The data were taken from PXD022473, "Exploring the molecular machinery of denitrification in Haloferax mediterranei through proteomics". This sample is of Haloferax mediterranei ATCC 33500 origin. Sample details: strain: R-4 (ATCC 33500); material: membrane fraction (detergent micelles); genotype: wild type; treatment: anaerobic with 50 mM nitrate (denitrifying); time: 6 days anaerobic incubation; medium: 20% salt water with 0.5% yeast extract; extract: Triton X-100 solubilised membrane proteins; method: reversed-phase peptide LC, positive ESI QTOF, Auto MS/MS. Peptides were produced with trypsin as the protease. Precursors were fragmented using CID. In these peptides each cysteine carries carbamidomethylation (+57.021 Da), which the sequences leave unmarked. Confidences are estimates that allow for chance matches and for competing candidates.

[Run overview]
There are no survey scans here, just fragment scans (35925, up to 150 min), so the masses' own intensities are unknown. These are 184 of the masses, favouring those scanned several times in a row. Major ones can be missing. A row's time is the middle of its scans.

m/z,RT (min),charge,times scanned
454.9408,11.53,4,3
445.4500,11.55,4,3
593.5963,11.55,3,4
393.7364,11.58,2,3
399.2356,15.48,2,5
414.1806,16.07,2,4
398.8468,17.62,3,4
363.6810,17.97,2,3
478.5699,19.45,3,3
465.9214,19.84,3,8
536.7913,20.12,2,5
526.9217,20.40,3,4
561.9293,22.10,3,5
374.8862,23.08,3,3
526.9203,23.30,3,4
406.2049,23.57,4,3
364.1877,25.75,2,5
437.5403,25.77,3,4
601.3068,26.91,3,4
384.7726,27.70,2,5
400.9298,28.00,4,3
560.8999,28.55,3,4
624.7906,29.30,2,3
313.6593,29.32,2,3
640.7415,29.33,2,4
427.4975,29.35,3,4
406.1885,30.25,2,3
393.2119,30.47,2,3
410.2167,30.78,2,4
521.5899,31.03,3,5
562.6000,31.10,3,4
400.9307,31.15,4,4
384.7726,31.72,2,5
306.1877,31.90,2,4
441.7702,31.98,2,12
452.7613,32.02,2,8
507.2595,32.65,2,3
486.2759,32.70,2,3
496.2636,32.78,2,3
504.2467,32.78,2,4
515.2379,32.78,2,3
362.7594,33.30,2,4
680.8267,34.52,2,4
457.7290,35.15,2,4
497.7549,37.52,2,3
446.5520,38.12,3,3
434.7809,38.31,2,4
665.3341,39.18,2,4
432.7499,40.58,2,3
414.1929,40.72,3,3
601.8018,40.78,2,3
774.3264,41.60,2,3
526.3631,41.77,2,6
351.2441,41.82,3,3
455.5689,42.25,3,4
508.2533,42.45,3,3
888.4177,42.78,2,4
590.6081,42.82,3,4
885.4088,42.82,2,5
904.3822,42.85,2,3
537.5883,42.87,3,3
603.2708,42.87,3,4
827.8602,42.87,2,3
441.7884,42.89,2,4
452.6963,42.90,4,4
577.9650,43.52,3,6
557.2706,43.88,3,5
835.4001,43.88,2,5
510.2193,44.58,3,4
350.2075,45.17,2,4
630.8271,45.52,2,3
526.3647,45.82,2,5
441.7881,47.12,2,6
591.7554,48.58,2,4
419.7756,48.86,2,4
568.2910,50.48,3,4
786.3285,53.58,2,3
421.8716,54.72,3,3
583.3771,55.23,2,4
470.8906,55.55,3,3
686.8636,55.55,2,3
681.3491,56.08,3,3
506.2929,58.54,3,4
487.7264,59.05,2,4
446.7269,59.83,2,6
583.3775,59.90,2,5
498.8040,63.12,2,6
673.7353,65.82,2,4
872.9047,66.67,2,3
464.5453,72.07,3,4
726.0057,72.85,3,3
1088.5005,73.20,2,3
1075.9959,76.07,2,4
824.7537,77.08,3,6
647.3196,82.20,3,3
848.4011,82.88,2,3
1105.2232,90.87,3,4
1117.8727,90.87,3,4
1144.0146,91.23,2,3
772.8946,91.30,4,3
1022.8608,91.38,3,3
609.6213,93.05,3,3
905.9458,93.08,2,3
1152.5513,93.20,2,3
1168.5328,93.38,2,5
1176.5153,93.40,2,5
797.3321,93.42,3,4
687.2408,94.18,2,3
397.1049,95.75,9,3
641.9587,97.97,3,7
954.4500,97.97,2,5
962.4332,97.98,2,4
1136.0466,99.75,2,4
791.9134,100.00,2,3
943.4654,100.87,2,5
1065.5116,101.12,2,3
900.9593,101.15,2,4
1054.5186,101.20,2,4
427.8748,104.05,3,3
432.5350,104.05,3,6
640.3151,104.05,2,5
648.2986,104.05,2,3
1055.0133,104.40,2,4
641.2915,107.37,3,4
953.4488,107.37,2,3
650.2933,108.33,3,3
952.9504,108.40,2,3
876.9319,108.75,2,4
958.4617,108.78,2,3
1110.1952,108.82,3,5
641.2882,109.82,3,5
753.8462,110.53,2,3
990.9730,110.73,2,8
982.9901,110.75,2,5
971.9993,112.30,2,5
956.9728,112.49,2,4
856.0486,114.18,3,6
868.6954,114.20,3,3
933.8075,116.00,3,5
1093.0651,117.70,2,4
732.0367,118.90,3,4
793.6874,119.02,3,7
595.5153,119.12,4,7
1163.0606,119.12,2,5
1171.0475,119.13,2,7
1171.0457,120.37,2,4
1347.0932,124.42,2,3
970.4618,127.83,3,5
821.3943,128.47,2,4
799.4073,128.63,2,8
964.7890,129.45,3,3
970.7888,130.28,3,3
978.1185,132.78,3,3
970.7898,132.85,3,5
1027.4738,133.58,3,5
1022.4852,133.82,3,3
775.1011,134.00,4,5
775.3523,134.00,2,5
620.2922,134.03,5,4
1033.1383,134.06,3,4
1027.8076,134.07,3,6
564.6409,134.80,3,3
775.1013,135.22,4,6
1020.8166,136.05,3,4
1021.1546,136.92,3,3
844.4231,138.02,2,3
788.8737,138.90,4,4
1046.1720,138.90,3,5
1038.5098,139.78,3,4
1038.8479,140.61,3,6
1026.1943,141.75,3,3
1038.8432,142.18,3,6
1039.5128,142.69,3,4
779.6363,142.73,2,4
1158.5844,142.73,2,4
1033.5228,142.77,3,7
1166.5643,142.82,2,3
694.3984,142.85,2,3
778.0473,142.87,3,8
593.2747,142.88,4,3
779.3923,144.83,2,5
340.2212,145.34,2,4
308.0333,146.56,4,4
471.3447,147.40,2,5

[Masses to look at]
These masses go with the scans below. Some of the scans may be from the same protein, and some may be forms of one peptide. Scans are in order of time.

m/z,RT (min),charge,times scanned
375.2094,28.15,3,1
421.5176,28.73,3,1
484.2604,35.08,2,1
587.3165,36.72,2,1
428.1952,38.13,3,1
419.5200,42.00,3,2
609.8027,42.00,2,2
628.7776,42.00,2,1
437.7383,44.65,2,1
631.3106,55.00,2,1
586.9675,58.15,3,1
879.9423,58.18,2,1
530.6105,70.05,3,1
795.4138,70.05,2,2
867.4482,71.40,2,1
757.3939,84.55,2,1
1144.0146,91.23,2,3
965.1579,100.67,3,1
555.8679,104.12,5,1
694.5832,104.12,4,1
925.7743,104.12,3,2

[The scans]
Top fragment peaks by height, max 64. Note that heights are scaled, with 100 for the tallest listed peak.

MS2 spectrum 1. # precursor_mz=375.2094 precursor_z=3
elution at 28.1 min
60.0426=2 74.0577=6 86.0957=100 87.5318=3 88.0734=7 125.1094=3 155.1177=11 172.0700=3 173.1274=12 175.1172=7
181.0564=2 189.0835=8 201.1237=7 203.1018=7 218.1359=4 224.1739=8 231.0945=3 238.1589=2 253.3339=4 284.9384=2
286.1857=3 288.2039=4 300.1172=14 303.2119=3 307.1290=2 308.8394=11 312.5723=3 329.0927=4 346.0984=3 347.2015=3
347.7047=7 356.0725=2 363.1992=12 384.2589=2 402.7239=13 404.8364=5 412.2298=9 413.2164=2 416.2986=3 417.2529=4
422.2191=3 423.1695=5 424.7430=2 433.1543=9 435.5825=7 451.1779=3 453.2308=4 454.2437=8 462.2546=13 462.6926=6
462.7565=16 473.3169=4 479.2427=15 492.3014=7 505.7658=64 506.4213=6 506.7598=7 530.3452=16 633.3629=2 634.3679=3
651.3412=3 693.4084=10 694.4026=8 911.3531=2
Explained peaks: 175.1172 y1, 303.2119 y2, 416.2986 y3, 473.3169 y4, 530.3452 y5, 693.4084 y6, 347.2015 y6^2, 462.2546 y8^2, 505.7658 y9^2, 201.1237 b2, 286.1857 y2-17, 402.7239 y7-18^2, 173.1274 a2, 86.0957 imm. L/I
Candidate: LSTEYGGLKR
Match probability: 0.99
Source protein: Small ribosomal subunit protein eS19 (rps19R, I3R5X7)

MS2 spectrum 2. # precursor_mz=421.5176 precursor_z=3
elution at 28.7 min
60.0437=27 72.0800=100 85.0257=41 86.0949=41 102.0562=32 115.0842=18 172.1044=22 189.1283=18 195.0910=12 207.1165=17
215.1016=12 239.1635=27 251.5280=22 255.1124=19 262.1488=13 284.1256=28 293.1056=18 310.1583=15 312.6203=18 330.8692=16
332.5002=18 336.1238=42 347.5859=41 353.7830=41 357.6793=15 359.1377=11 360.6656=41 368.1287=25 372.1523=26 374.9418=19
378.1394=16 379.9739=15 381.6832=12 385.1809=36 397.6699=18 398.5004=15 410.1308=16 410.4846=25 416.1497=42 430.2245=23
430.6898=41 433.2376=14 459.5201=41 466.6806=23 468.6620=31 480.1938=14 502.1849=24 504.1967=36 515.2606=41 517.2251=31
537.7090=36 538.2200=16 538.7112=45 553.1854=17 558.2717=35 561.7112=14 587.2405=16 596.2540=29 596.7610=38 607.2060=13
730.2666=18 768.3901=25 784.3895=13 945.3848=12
Explained peaks: -
Candidate: no peptide assigned

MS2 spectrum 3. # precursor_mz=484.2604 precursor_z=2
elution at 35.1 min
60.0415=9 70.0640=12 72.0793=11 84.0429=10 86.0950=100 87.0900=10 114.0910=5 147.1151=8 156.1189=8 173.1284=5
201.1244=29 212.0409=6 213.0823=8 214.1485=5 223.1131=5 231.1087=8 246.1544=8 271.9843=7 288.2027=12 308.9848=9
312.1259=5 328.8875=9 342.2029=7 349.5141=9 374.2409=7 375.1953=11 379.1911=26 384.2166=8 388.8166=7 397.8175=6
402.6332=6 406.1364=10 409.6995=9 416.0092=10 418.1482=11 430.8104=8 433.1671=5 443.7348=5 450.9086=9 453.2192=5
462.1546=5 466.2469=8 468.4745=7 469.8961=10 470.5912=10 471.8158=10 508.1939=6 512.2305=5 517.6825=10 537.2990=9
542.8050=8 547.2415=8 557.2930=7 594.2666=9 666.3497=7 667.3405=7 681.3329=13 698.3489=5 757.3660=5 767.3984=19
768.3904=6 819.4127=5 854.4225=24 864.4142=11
Against scan 1, the neutral mass is about 156.10 Da lighter. Recurring here: scan 1's b2. Moved by the same mass: scan 1's y2 to 147.1151 (y1 here), y5 to 374.2409 (y4 here), y6 to 537.2990 (y5 here).
Explained peaks: 147.1151 y1, 374.2409 y4, 537.2990 y5, 666.3497 y6, 767.3984 y7, 854.4225 y8, 201.1244 b2, 594.2666 b5, 375.1953 y7-18^2, 173.1284 a2, 86.0950 imm. L/I
Candidate: LSTEYGGLK
Match probability: 0.99
Source protein: Small ribosomal subunit protein eS19 (rps19R, I3R5X7)

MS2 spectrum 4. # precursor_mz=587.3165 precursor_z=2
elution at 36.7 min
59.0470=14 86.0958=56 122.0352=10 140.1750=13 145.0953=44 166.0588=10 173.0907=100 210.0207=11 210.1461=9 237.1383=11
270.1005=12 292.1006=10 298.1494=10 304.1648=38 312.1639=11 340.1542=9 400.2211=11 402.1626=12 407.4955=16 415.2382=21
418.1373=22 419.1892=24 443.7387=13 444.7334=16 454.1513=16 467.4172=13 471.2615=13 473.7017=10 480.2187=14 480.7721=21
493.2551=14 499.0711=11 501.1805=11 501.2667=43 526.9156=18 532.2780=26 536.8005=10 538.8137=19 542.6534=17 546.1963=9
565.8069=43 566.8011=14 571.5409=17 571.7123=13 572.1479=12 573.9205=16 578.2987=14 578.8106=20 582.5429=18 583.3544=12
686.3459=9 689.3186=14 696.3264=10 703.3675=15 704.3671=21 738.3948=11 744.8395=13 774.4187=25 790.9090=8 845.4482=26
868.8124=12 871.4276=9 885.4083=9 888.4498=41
Explained peaks: 304.1648 y2, 419.1892 y3, 532.2780 y4, 703.3675 y5, 774.4187 y6, 888.4498 y7, 444.7334 y7^2, 501.2667 y8^2, 536.8005 y9^2, 173.0907 b2, 400.2211 b4, 471.2615 b5, 402.1626 y3-17, 686.3459 y5-17, 871.4276 y7-17, 145.0953 a2, 578.2987 p-18^2, 578.8106 p-17^2, 86.0958 imm. L/I
Candidate: TALNAK(+43.01)IDER
Match probability: 0.85
Source protein: ABC transporter ATP-binding protein (abc31A, I3R2T9)

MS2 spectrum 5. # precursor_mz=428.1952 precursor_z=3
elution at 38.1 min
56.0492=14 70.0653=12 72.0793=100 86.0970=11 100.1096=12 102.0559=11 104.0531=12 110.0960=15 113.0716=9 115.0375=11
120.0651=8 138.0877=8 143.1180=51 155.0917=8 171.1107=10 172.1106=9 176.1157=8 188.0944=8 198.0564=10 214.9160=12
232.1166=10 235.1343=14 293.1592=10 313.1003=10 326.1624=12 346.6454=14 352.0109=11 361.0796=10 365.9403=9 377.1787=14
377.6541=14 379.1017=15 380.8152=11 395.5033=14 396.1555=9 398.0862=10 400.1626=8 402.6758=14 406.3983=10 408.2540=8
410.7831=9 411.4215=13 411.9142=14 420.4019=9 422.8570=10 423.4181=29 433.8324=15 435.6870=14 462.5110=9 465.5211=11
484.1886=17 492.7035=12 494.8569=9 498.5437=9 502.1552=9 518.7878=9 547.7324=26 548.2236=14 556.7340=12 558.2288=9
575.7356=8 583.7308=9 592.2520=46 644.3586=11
Explained peaks: -
Candidate: none found

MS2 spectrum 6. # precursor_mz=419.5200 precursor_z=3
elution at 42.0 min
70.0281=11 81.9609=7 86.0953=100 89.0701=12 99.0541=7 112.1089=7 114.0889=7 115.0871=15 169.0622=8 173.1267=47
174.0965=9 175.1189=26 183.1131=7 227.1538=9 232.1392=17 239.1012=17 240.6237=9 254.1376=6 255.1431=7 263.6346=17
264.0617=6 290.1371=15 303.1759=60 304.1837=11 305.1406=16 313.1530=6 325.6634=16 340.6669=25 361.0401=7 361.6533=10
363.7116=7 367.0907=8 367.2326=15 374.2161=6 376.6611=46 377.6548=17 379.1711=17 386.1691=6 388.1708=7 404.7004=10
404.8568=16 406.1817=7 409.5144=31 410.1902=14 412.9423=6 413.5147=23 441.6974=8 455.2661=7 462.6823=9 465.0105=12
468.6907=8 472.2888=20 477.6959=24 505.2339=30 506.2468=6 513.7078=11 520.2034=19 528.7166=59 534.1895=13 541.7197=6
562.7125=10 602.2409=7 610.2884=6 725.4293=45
Explained peaks: 175.1189 y1, 232.1392 y2, 303.1759 y3, 505.2339 y5, 528.7166 y10^2, 520.2034 y10-17^2, 183.1131 b2-18, 173.1267 a2, 413.5147 p-18^3, 86.0953 imm. L/I
Candidate: SILGVEDSDAGR and a calcium ion in place of two protons (+37.947 Da), position not fixed by the fragments
Match probability: 0.40
Source protein: A-type ATP synthase subunit I (atpI, I3R1C6), if the peptide is right

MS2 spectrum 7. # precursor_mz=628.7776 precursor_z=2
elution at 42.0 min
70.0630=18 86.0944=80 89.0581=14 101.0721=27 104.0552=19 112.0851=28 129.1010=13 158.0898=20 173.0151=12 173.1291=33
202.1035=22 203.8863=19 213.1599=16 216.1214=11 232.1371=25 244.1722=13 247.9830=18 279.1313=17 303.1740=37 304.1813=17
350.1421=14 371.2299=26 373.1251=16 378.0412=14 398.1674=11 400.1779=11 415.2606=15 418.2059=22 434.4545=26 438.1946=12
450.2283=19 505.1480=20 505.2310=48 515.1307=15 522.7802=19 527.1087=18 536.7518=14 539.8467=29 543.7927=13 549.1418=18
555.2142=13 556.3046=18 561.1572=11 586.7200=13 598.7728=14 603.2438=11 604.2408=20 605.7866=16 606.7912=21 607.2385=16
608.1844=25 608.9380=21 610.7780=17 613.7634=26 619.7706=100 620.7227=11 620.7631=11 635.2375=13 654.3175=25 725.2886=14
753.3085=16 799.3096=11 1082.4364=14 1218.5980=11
Explained peaks: 232.1371 y2, 303.1740 y3, 418.2059 y4, 505.2310 y5, 371.2299 b4, 1082.4364 b11, 158.0898 y1-17, 603.2438 y6-17, 173.1291 a2, 619.7706 p-18^2, 86.0944 imm. L/I, 112.0851 imm. R-17
Candidate: SILGVEDSDAGR, carrying a calcium ion in place of two protons (+37.947 Da) at an undetermined site
Match probability: 0.90
Source protein: A-type ATP synthase subunit I (atpI, I3R1C6)

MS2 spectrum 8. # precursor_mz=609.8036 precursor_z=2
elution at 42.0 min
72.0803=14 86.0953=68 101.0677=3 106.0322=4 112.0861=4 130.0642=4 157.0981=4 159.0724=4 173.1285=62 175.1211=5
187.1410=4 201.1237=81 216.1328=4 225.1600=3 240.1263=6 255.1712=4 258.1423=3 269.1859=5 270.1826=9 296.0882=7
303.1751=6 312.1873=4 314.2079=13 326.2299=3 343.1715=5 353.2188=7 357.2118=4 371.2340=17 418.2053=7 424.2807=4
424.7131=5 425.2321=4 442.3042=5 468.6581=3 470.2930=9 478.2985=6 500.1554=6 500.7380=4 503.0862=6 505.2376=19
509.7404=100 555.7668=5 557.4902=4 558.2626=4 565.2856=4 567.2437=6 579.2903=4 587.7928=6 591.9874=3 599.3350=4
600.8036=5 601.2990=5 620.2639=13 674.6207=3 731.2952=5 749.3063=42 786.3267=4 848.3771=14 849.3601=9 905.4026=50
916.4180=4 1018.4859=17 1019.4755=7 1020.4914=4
Compared with scan 7, the neutral mass is about 37.95 Da lighter. Recurring here: that scan's b4, y3, y4 and y5.
Explained peaks: 175.1211 y1, 303.1751 y3, 418.2053 y4, 505.2376 y5, 620.2639 y6, 749.3063 y7, 848.3771 y8, 905.4026 y9, 1018.4859 y10, 509.7404 y10^2, 201.1237 b2, 314.2079 b3, 371.2340 b4, 470.2930 b5, 599.3350 b6, 916.4180 b9, 731.2952 y7-18, 500.7380 y10-18^2, 353.2188 b4-18, 173.1285 a2, 442.3042 a5, 600.8036 p-18^2, 601.2990 p-17^2, 157.0981 int. GV, 270.1826 int. LGV, 72.0803 imm. V, 86.0953 imm. L/I, 112.0861 imm. R-17
Candidate: SILGVEDSDAGR
Match probability: 0.99
Source protein: A-type ATP synthase subunit I (atpI, I3R1C6)

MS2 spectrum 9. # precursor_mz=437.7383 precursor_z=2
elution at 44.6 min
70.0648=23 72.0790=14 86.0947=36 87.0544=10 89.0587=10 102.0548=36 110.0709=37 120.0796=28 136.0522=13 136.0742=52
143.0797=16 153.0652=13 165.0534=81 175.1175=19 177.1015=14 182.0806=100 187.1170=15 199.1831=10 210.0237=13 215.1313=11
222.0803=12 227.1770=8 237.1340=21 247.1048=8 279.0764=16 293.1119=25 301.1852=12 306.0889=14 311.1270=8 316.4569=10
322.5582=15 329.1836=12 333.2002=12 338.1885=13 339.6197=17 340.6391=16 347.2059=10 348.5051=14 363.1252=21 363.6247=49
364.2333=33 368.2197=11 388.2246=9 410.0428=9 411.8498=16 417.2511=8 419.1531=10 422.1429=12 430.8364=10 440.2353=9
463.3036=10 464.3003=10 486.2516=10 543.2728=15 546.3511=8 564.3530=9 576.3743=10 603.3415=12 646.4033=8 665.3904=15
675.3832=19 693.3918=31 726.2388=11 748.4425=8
Explained peaks: 182.0806 y1, 311.1270 y2, 227.1770 b2, 364.2333 b3, 463.3036 b4, 564.3530 b5, 693.3918 b6, 347.2059 b6^2, 293.1119 y2-18, 675.3832 b6-18, 338.1885 b6-18^2, 199.1831 a2, 72.0790 imm. V, 86.0947 imm. L/I, 102.0548 imm. E, 110.0709 imm. H, 136.0742 imm. Y
Candidate: LLHVTEY
Match probability: 0.90
Source protein: A-type ATP synthase subunit I (atpI, I3R1C6)

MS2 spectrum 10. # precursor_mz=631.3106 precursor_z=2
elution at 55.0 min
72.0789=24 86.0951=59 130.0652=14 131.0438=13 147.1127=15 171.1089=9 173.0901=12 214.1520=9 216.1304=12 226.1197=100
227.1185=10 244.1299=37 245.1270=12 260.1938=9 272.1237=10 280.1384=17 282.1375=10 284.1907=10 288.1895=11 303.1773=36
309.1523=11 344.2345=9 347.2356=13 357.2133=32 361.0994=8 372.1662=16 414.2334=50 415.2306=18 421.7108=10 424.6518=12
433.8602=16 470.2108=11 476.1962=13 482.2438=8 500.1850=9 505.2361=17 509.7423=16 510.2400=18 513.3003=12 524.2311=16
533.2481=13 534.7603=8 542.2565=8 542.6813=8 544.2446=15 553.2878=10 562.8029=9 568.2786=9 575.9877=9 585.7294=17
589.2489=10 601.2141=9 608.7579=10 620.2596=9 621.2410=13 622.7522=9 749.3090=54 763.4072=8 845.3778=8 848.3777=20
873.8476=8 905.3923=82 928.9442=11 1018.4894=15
Relative to scan 8, the neutral mass is about 43.01 Da heavier. Shared peaks include that scan's y3, y5, y6, y7, y8, y9, y10 and y10^2. Moved by the same mass: that scan's b2 to 244.1299, b3 to 357.2133, b5 to 513.3003.
Explained peaks: 303.1773 y3, 505.2361 y5, 620.2596 y6, 749.3090 y7, 848.3777 y8, 905.3923 y9, 1018.4894 y10, 509.7423 y10^2, 131.0438 b1, 244.1299 b2, 357.2133 b3, 414.2334 b4, 513.3003 b5, 226.1197 b2-18, 216.1304 a2, 72.0789 imm. V, 86.0951 imm. L/I, 510.2400 y10^2+i
Candidate: (+43.01)-SILGVEDSDAGR
Match probability: 0.90
Source protein: A-type ATP synthase subunit I (atpI, I3R1C6)

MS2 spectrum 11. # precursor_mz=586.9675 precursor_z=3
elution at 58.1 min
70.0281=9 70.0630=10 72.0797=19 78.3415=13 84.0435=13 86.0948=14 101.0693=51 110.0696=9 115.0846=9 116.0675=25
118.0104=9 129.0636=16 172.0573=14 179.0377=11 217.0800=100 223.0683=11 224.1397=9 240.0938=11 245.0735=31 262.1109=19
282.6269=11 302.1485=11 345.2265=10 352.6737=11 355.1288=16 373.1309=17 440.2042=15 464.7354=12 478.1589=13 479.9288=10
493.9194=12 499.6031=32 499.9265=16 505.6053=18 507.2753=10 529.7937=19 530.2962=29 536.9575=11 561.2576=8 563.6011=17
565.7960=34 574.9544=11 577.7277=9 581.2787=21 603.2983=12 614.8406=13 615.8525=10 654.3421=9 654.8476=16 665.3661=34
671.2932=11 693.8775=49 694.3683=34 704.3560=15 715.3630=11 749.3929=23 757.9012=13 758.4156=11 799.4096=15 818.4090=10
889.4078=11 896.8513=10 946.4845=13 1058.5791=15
Explained peaks: 603.2983 y4, 302.1485 y4^2, 704.3560 y5, 352.6737 y5^2, 1058.5791 y8, 529.7937 y8^2, 614.8406 y10^2, 665.3661 y11^2, 693.8775 y12^2, 757.9012 y13^2, 505.6053 y13^3, 245.0735 b2, 373.1309 b3, 799.4096 y6-18, 464.7354 y7-17^2, 749.3929 y13-17^2, 355.1288 b3-18, 217.0800 a2, 581.2787 p-17^3, 84.0435 imm. E-18, 86.0948 imm. L/I, 101.0693 imm. Q, 110.0696 imm. H
Candidate: DEQGTGILQITHYQR
Match probability: 0.99
Source protein: ABC transporter ATP-binding protein (abc31A, I3R2T9)

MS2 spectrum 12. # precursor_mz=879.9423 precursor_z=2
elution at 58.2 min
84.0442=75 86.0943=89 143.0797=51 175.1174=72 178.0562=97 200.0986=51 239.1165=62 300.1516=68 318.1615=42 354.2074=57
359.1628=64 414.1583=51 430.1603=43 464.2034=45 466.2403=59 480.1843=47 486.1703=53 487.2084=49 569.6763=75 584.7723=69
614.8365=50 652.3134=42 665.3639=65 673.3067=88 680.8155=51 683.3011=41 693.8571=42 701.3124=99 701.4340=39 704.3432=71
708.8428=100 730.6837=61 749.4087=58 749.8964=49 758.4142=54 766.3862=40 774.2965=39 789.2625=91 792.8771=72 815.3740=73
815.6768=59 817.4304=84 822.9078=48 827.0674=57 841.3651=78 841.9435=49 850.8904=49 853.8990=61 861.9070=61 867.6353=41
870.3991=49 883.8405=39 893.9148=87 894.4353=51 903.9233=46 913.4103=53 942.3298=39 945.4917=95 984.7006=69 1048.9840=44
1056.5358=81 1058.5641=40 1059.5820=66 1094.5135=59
Same neutral mass as scan 11, at another charge and at about the same time. Recurring here: scan 11's y5, y8, y10^2 and y11^2.
Explained peaks: 175.1174 y1, 466.2403 y3, 704.3432 y5, 817.4304 y6, 945.4917 y7, 1058.5641 y8, 614.8365 y10^2, 665.3639 y11^2, 430.1603 b4, 701.3124 b7, 792.8771 b14^2, 749.4087 y13-17^2, 683.3011 b7-18, 673.3067 a7, 84.0442 imm. E-18, 86.0943 imm. L/I
Candidate: DEQGTGILQITHYQR
Match probability: 0.99
Source protein: ABC transporter ATP-binding protein (abc31A, I3R2T9)

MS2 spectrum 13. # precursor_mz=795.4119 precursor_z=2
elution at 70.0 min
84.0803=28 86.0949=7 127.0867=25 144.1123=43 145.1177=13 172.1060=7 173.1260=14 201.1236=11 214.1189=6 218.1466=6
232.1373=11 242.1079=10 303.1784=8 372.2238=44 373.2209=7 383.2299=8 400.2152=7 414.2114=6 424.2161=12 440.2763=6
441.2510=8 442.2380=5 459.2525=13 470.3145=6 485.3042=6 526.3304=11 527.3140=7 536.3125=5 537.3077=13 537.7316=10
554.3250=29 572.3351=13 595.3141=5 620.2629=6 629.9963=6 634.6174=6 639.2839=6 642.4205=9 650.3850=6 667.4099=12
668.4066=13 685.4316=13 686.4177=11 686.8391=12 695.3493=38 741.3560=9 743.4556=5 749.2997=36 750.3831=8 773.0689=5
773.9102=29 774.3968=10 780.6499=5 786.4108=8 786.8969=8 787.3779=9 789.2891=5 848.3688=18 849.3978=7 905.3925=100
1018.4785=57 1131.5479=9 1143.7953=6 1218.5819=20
Explained peaks: -
Candidate: unassigned

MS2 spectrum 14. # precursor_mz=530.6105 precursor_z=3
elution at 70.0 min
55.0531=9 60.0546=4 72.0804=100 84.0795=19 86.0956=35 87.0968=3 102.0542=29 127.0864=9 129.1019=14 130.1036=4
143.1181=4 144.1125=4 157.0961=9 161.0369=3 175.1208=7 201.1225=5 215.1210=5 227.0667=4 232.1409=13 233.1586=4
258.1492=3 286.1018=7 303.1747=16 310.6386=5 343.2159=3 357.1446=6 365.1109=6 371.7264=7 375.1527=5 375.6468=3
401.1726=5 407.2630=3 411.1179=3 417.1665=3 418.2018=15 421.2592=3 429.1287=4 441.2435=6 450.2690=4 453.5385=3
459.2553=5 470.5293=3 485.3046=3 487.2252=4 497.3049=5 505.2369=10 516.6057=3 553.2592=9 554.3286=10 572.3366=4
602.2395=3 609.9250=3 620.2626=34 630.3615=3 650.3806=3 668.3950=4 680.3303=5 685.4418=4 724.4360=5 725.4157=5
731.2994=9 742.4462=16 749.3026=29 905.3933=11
Explained peaks: 175.1208 y1, 232.1409 y2, 303.1747 y3, 418.2018 y4, 505.2369 y5, 620.2626 y6, 310.6386 y6^2, 749.3026 y7, 375.1527 y7^2, 905.3933 y9, 201.1225 b2, 459.2553 b4, 572.3366 b5, 343.2159 b6^2, 742.4462 b7, 371.7264 b7^2, 421.2592 b8^2, 401.1726 y4-17, 487.2252 y5-18, 731.2994 y7-18, 441.2435 b4-18, 554.3286 b5-18, 668.3950 b6-17, 724.4360 b7-18, 725.4157 b7-17, 129.1019 int. GV-28, 157.0961 int. GV, 485.3046 int. LK(+43.01)SI, 72.0804 imm. V, 86.0956 imm. L/I, 102.0542 imm. E
Candidate: SLK(+43.01)SILGVEDSDAGR
Match probability: 0.45
Lower-ranked matches: (+43.01)-SLKSILGVEDSDAGR [0.40]
Source protein: A-type ATP synthase subunit I (atpI, I3R1C6)

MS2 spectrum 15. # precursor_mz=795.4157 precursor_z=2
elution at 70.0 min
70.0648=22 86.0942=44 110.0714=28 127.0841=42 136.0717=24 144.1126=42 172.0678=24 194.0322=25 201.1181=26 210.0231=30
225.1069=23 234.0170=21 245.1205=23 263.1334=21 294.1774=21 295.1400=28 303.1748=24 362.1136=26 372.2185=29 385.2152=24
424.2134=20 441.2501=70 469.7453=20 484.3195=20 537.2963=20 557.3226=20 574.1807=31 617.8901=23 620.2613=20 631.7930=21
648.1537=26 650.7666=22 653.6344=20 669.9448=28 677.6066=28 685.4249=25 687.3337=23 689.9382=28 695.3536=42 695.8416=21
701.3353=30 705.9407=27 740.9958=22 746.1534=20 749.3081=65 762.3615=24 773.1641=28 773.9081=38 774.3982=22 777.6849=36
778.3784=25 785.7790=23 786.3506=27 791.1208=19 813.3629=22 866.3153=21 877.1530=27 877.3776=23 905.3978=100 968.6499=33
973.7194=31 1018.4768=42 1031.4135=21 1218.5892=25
Explained peaks: 303.1748 y3, 620.2613 y6, 749.3081 y7, 905.3978 y9, 1018.4768 y10, 1218.5892 y12, 695.3536 y13^2, 372.2185 b3, 685.4249 b6, 441.2501 b4-18, 86.0942 imm. L/I
Candidate: SLK(+43.01)SILGVEDSDAGR
Match probability: 0.40
Source protein: A-type ATP synthase subunit I (atpI, I3R1C6), if the peptide is right

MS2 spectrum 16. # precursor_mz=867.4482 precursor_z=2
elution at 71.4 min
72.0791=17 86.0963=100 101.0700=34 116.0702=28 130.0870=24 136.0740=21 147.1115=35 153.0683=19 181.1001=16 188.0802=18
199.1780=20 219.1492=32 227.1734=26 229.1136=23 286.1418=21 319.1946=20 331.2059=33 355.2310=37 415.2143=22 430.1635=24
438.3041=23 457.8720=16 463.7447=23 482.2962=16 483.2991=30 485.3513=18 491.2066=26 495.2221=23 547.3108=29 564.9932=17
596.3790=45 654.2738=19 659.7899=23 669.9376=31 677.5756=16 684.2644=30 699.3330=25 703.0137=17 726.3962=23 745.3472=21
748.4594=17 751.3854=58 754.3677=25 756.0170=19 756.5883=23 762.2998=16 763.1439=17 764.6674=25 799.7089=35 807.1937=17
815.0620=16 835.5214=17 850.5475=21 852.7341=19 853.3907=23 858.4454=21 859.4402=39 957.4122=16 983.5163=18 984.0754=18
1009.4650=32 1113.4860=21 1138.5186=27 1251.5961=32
Explained peaks: 147.1115 y1, 319.1946 y3, 547.3108 y5, 751.3854 y7, 1009.4650 y9, 1138.5186 y10, 1251.5961 y11, 754.3677 y13^2, 227.1734 b2, 355.2310 b3, 483.2991 b4, 596.3790 b5, 983.5163 b8, 130.0870 y1-17, 745.3472 y13-18^2, 199.1780 a2, 858.4454 p-18^2, 72.0791 imm. V, 86.0963 imm. L/I, 101.0700 imm. Q
Candidate: LLQQLEEEGFVETAK
Match probability: 0.99
Source protein: Small ribosomal subunit protein eS19 (rps19R, I3R5X7)

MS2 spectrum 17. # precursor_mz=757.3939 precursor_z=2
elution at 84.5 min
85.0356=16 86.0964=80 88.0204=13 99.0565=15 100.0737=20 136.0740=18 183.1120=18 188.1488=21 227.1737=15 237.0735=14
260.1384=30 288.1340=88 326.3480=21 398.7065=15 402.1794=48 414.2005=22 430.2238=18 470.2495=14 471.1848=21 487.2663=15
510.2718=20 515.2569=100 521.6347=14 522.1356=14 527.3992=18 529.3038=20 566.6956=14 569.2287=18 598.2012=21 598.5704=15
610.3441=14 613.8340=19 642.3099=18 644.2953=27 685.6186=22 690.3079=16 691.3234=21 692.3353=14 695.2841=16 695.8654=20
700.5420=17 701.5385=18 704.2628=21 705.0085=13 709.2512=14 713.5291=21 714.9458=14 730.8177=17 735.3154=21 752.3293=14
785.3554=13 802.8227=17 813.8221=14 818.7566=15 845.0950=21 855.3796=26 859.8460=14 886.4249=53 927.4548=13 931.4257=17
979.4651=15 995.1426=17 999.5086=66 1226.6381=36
Explained peaks: 644.2953 y5, 886.4249 y7, 1226.6381 y10, 613.8340 y10^2, 288.1340 b2, 402.1794 b3, 515.2569 b4, 999.5086 b8, 610.3441 b5-18, 260.1384 a2, 487.2663 a4, 86.0964 imm. L/I
Candidate: TWNLLELEPNER
Match probability: 0.90
Source protein: ABC transporter ATP-binding protein (abc31A, I3R2T9)

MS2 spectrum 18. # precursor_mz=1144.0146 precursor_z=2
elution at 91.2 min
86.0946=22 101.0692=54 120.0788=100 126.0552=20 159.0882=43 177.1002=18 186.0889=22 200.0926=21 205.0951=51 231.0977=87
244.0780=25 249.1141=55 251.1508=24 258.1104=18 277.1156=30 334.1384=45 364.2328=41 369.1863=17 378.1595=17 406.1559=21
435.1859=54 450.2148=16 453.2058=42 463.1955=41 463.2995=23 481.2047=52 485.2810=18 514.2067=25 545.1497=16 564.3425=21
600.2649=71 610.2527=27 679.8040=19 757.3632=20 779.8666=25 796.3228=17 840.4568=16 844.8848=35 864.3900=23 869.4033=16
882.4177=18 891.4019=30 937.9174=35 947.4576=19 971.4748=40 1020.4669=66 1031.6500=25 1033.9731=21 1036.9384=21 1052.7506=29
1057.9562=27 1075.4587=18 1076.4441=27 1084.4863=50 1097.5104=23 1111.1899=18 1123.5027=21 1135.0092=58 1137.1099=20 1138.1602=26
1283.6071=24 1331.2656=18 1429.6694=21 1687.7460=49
Relative to scan 9, the neutral mass is about 1412.55 Da heavier. The peaks in common include scan 9's b3, b4 and b5.
Explained peaks: 453.2058 y4, 600.2649 y5, 364.2328 b3, 463.2995 b4, 564.3425 b5, 971.4748 b8, 1429.6694 b12, 779.8666 b13^2, 1687.7460 b14, 1084.4863 b18^2, 231.0977 y2-18, 378.1595 y3-18, 435.1859 y4-18, 1097.5104 b10-18, 1283.6071 b11-18, 937.9174 b16-17^2, 1075.4587 b18-18^2, 1135.0092 p-18^2, 177.1002 int. FG-28, 205.0951 int. FG, 251.1508 int. LH, 277.1156 int. EF, 334.1384 int. EFG, 406.1559 int. EEF, 481.2047 int. EFGF, 86.0946 imm. L/I, 101.0692 imm. Q, 120.0788 imm. F
Candidate: LLHVTEYDGSWQEEFGFET
Match probability: 0.99
Source protein: A-type ATP synthase subunit I (atpI, I3R1C6)

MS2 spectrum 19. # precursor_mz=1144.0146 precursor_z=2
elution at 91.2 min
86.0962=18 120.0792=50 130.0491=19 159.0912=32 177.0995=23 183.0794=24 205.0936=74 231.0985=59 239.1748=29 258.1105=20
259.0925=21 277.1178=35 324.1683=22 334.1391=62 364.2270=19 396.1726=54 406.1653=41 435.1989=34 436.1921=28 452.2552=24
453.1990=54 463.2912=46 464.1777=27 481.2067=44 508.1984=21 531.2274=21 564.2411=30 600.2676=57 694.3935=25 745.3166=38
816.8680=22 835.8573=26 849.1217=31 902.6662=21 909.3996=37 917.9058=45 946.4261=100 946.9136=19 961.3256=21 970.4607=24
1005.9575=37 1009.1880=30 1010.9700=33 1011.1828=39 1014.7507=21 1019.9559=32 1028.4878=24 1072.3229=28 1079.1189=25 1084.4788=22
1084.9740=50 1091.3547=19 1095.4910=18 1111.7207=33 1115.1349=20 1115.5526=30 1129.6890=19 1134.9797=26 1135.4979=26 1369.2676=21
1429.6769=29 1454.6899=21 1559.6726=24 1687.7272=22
The same precursor as scan 18 and at about the same time. Recurring here: that scan's b12, b14, b18^2, y4 and y5.
Explained peaks: 396.1726 y3, 453.1990 y4, 600.2676 y5, 1028.4878 b9, 1115.5526 b10, 1429.6769 b12, 1687.7272 b14, 917.9058 b15^2, 946.4261 b16^2, 1019.9559 b17^2, 1084.4788 b18^2, 231.0985 y2-18, 835.8573 b14-17^2, 909.3996 b15-17^2, 1010.9700 b17-18^2, 1135.4979 p-17^2, 334.1391 int. EFG, 481.2067 int. EFGF, 86.0962 imm. L/I, 120.0792 imm. F, 159.0912 imm. W, 1084.9740 b18^2+i
Candidate: LLHVTEYDGSWQEEFGFET
Match probability: 0.90
Source protein: A-type ATP synthase subunit I (atpI, I3R1C6)

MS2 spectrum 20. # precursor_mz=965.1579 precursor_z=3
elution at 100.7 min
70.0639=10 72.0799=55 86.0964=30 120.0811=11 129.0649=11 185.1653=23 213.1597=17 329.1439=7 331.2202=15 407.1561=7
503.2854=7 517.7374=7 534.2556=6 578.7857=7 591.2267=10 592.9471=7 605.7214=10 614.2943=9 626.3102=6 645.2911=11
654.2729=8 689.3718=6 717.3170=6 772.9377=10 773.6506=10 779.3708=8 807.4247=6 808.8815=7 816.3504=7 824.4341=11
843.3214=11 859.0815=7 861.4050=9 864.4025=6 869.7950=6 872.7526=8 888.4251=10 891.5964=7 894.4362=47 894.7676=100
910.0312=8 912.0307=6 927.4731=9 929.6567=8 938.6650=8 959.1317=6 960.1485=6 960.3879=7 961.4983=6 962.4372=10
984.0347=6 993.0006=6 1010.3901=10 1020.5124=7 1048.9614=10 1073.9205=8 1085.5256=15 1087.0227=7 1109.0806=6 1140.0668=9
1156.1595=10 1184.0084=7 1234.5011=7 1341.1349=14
Explained peaks: 331.2202 y2, 894.4362 y23^3, 213.1597 b2, 824.4341 b15^2, 185.1653 a2, 70.0639 imm. P, 72.0799 imm. V, 86.0964 imm. L/I, 894.7676 y23^3+i
Candidate: IVPDDALGEPLEEIRTEVNELDDRR
Match probability: 0.60
Source protein: A-type ATP synthase subunit I (atpI, I3R1C6), if the peptide is right

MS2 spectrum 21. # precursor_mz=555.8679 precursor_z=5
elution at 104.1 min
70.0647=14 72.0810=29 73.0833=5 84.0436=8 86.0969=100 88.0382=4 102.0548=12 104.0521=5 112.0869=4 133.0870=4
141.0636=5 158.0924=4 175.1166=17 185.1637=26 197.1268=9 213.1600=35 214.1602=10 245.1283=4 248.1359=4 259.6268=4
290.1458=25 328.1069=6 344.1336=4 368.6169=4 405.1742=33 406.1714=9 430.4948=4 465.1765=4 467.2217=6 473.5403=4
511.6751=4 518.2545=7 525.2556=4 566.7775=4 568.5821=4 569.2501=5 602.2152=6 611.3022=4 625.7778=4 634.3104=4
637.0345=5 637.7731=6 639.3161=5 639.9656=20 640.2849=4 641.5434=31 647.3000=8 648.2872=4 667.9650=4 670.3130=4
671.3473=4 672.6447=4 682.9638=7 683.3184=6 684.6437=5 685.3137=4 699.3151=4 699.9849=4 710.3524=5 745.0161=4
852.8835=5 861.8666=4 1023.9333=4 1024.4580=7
Explained peaks: 175.1166 y1, 290.1458 y2, 405.1742 y3, 518.2545 y4, 647.3000 y5, 699.3151 y11^2, 684.6437 y17^3, 213.1600 b2, 611.3022 b6, 158.0924 y1-17, 185.1637 a2, 197.1268 int. VP, 70.0647 imm. P, 72.0810 imm. V, 84.0436 imm. E-18, 86.0969 imm. L/I, 88.0382 imm. D, 102.0548 imm. E, 112.0869 imm. R-17, 73.0833 imm. V+i
Candidate: IVPDDALGEPLEEIRTEVNELDDR and a calcium ion in place of two protons (+37.947 Da), position not fixed by the fragments
Match probability: 0.40
Source protein: A-type ATP synthase subunit I (atpI, I3R1C6), if the peptide is right

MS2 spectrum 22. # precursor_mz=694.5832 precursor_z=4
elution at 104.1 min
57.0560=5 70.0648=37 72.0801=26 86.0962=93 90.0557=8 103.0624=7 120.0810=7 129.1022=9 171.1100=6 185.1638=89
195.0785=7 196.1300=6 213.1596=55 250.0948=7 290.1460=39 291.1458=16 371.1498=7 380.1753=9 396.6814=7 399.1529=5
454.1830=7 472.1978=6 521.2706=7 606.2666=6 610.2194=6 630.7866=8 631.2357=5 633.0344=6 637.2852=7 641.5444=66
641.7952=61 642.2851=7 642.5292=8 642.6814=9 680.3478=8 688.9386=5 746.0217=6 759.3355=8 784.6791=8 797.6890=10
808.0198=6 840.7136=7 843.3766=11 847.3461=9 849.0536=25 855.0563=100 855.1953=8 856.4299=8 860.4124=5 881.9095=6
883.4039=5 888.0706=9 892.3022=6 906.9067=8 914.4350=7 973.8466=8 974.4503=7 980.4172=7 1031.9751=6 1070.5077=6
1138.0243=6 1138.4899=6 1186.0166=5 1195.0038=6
Explained peaks: -
Candidate: unassigned

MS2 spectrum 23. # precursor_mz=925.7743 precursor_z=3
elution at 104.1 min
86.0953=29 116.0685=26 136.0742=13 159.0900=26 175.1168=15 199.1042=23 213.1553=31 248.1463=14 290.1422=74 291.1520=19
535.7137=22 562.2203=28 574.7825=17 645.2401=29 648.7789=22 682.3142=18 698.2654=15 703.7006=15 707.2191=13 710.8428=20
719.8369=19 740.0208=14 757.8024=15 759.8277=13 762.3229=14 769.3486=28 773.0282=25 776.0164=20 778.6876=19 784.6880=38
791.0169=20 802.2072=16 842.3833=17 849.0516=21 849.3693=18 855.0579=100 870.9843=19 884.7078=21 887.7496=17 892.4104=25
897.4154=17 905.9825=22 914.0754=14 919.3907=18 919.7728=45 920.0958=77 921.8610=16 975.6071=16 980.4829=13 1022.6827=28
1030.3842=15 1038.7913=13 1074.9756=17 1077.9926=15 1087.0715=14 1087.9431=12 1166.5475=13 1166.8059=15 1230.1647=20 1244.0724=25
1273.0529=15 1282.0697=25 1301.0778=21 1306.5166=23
Explained peaks: 175.1168 y1, 290.1422 y2, 1282.0697 y22^2, 213.1553 b2, 762.3229 b7, 1301.0778 b23^2, 842.3833 y7-18, 1273.0529 y22-18^2, 920.0958 p-17^3, 86.0953 imm. L/I
Candidate: IVPDDALGEPLEEIRTEVNELDDR and a calcium ion in place of two protons (+37.947 Da), position not fixed by the fragments
Match probability: 0.40
Source protein: A-type ATP synthase subunit I (atpI, I3R1C6), if the peptide is right

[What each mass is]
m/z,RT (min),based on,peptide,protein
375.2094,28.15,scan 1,LSTEYGGLKR,rps19R
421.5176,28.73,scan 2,no label,-
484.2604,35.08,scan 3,LSTEYGGLK,rps19R
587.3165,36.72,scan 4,TALNAK(+43.01)IDER,abc31A
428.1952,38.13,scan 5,no label,-
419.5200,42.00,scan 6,SILGVEDSDAGR with a calcium ion in place of two protons (+37.947 Da) (unlocalised) (only a guess),"atpI, if the peptide is right"
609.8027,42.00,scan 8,SILGVEDSDAGR,atpI
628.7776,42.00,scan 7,SILGVEDSDAGR with a calcium ion in place of two protons (+37.947 Da) (unlocalised),atpI
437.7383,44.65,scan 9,LLHVTEY,atpI
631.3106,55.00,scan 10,(+43.01)-SILGVEDSDAGR,atpI
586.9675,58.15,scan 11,DEQGTGILQITHYQR,abc31A
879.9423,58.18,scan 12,DEQGTGILQITHYQR,abc31A
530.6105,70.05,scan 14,SLK(+43.01)SILGVEDSDAGR (site uncertain),atpI
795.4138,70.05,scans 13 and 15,SLK(+43.01)SILGVEDSDAGR (only a guess),"atpI, if the peptide is right"
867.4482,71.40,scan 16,LLQQLEEEGFVETAK,rps19R
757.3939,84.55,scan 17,TWNLLELEPNER,abc31A
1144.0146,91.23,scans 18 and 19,LLHVTEYDGSWQEEFGFET,atpI
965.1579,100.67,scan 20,IVPDDALGEPLEEIRTEVNELDDRR (uncertain),"atpI, if the peptide is right"
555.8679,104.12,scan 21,IVPDDALGEPLEEIRTEVNELDDR + a calcium ion in place of two protons (+37.947 Da) (site open) (only a guess),"atpI, if the peptide is right"
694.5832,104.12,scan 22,no label,-
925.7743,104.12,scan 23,IVPDDALGEPLEEIRTEVNELDDR with a calcium ion in place of two protons (+37.947 Da) (unlocalised) (only a guess),"atpI, if the peptide is right"

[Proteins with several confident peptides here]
- Scans 1, 3 and 16: 3 peptides of Small ribosomal subunit protein eS19 (rps19R, I3R5X7). These scans cover residues 71-80 and 103-117 of its 151 residues.
- Scans 4, 11, 12 and 17: 3 peptides of ABC transporter ATP-binding protein (abc31A, I3R2T9). These scans cover residues 85-96, 122-131 and 241-255 of its 301 residues.
- Scans 7, 8, 9, 10, 14, 18 and 19: 4 peptides of A-type ATP synthase subunit I (atpI, I3R1C6). These scans cover residues 31-49 and 68-82 of its 729 residues. Scans 6, 15, 20, 21 and 23 may belong here too.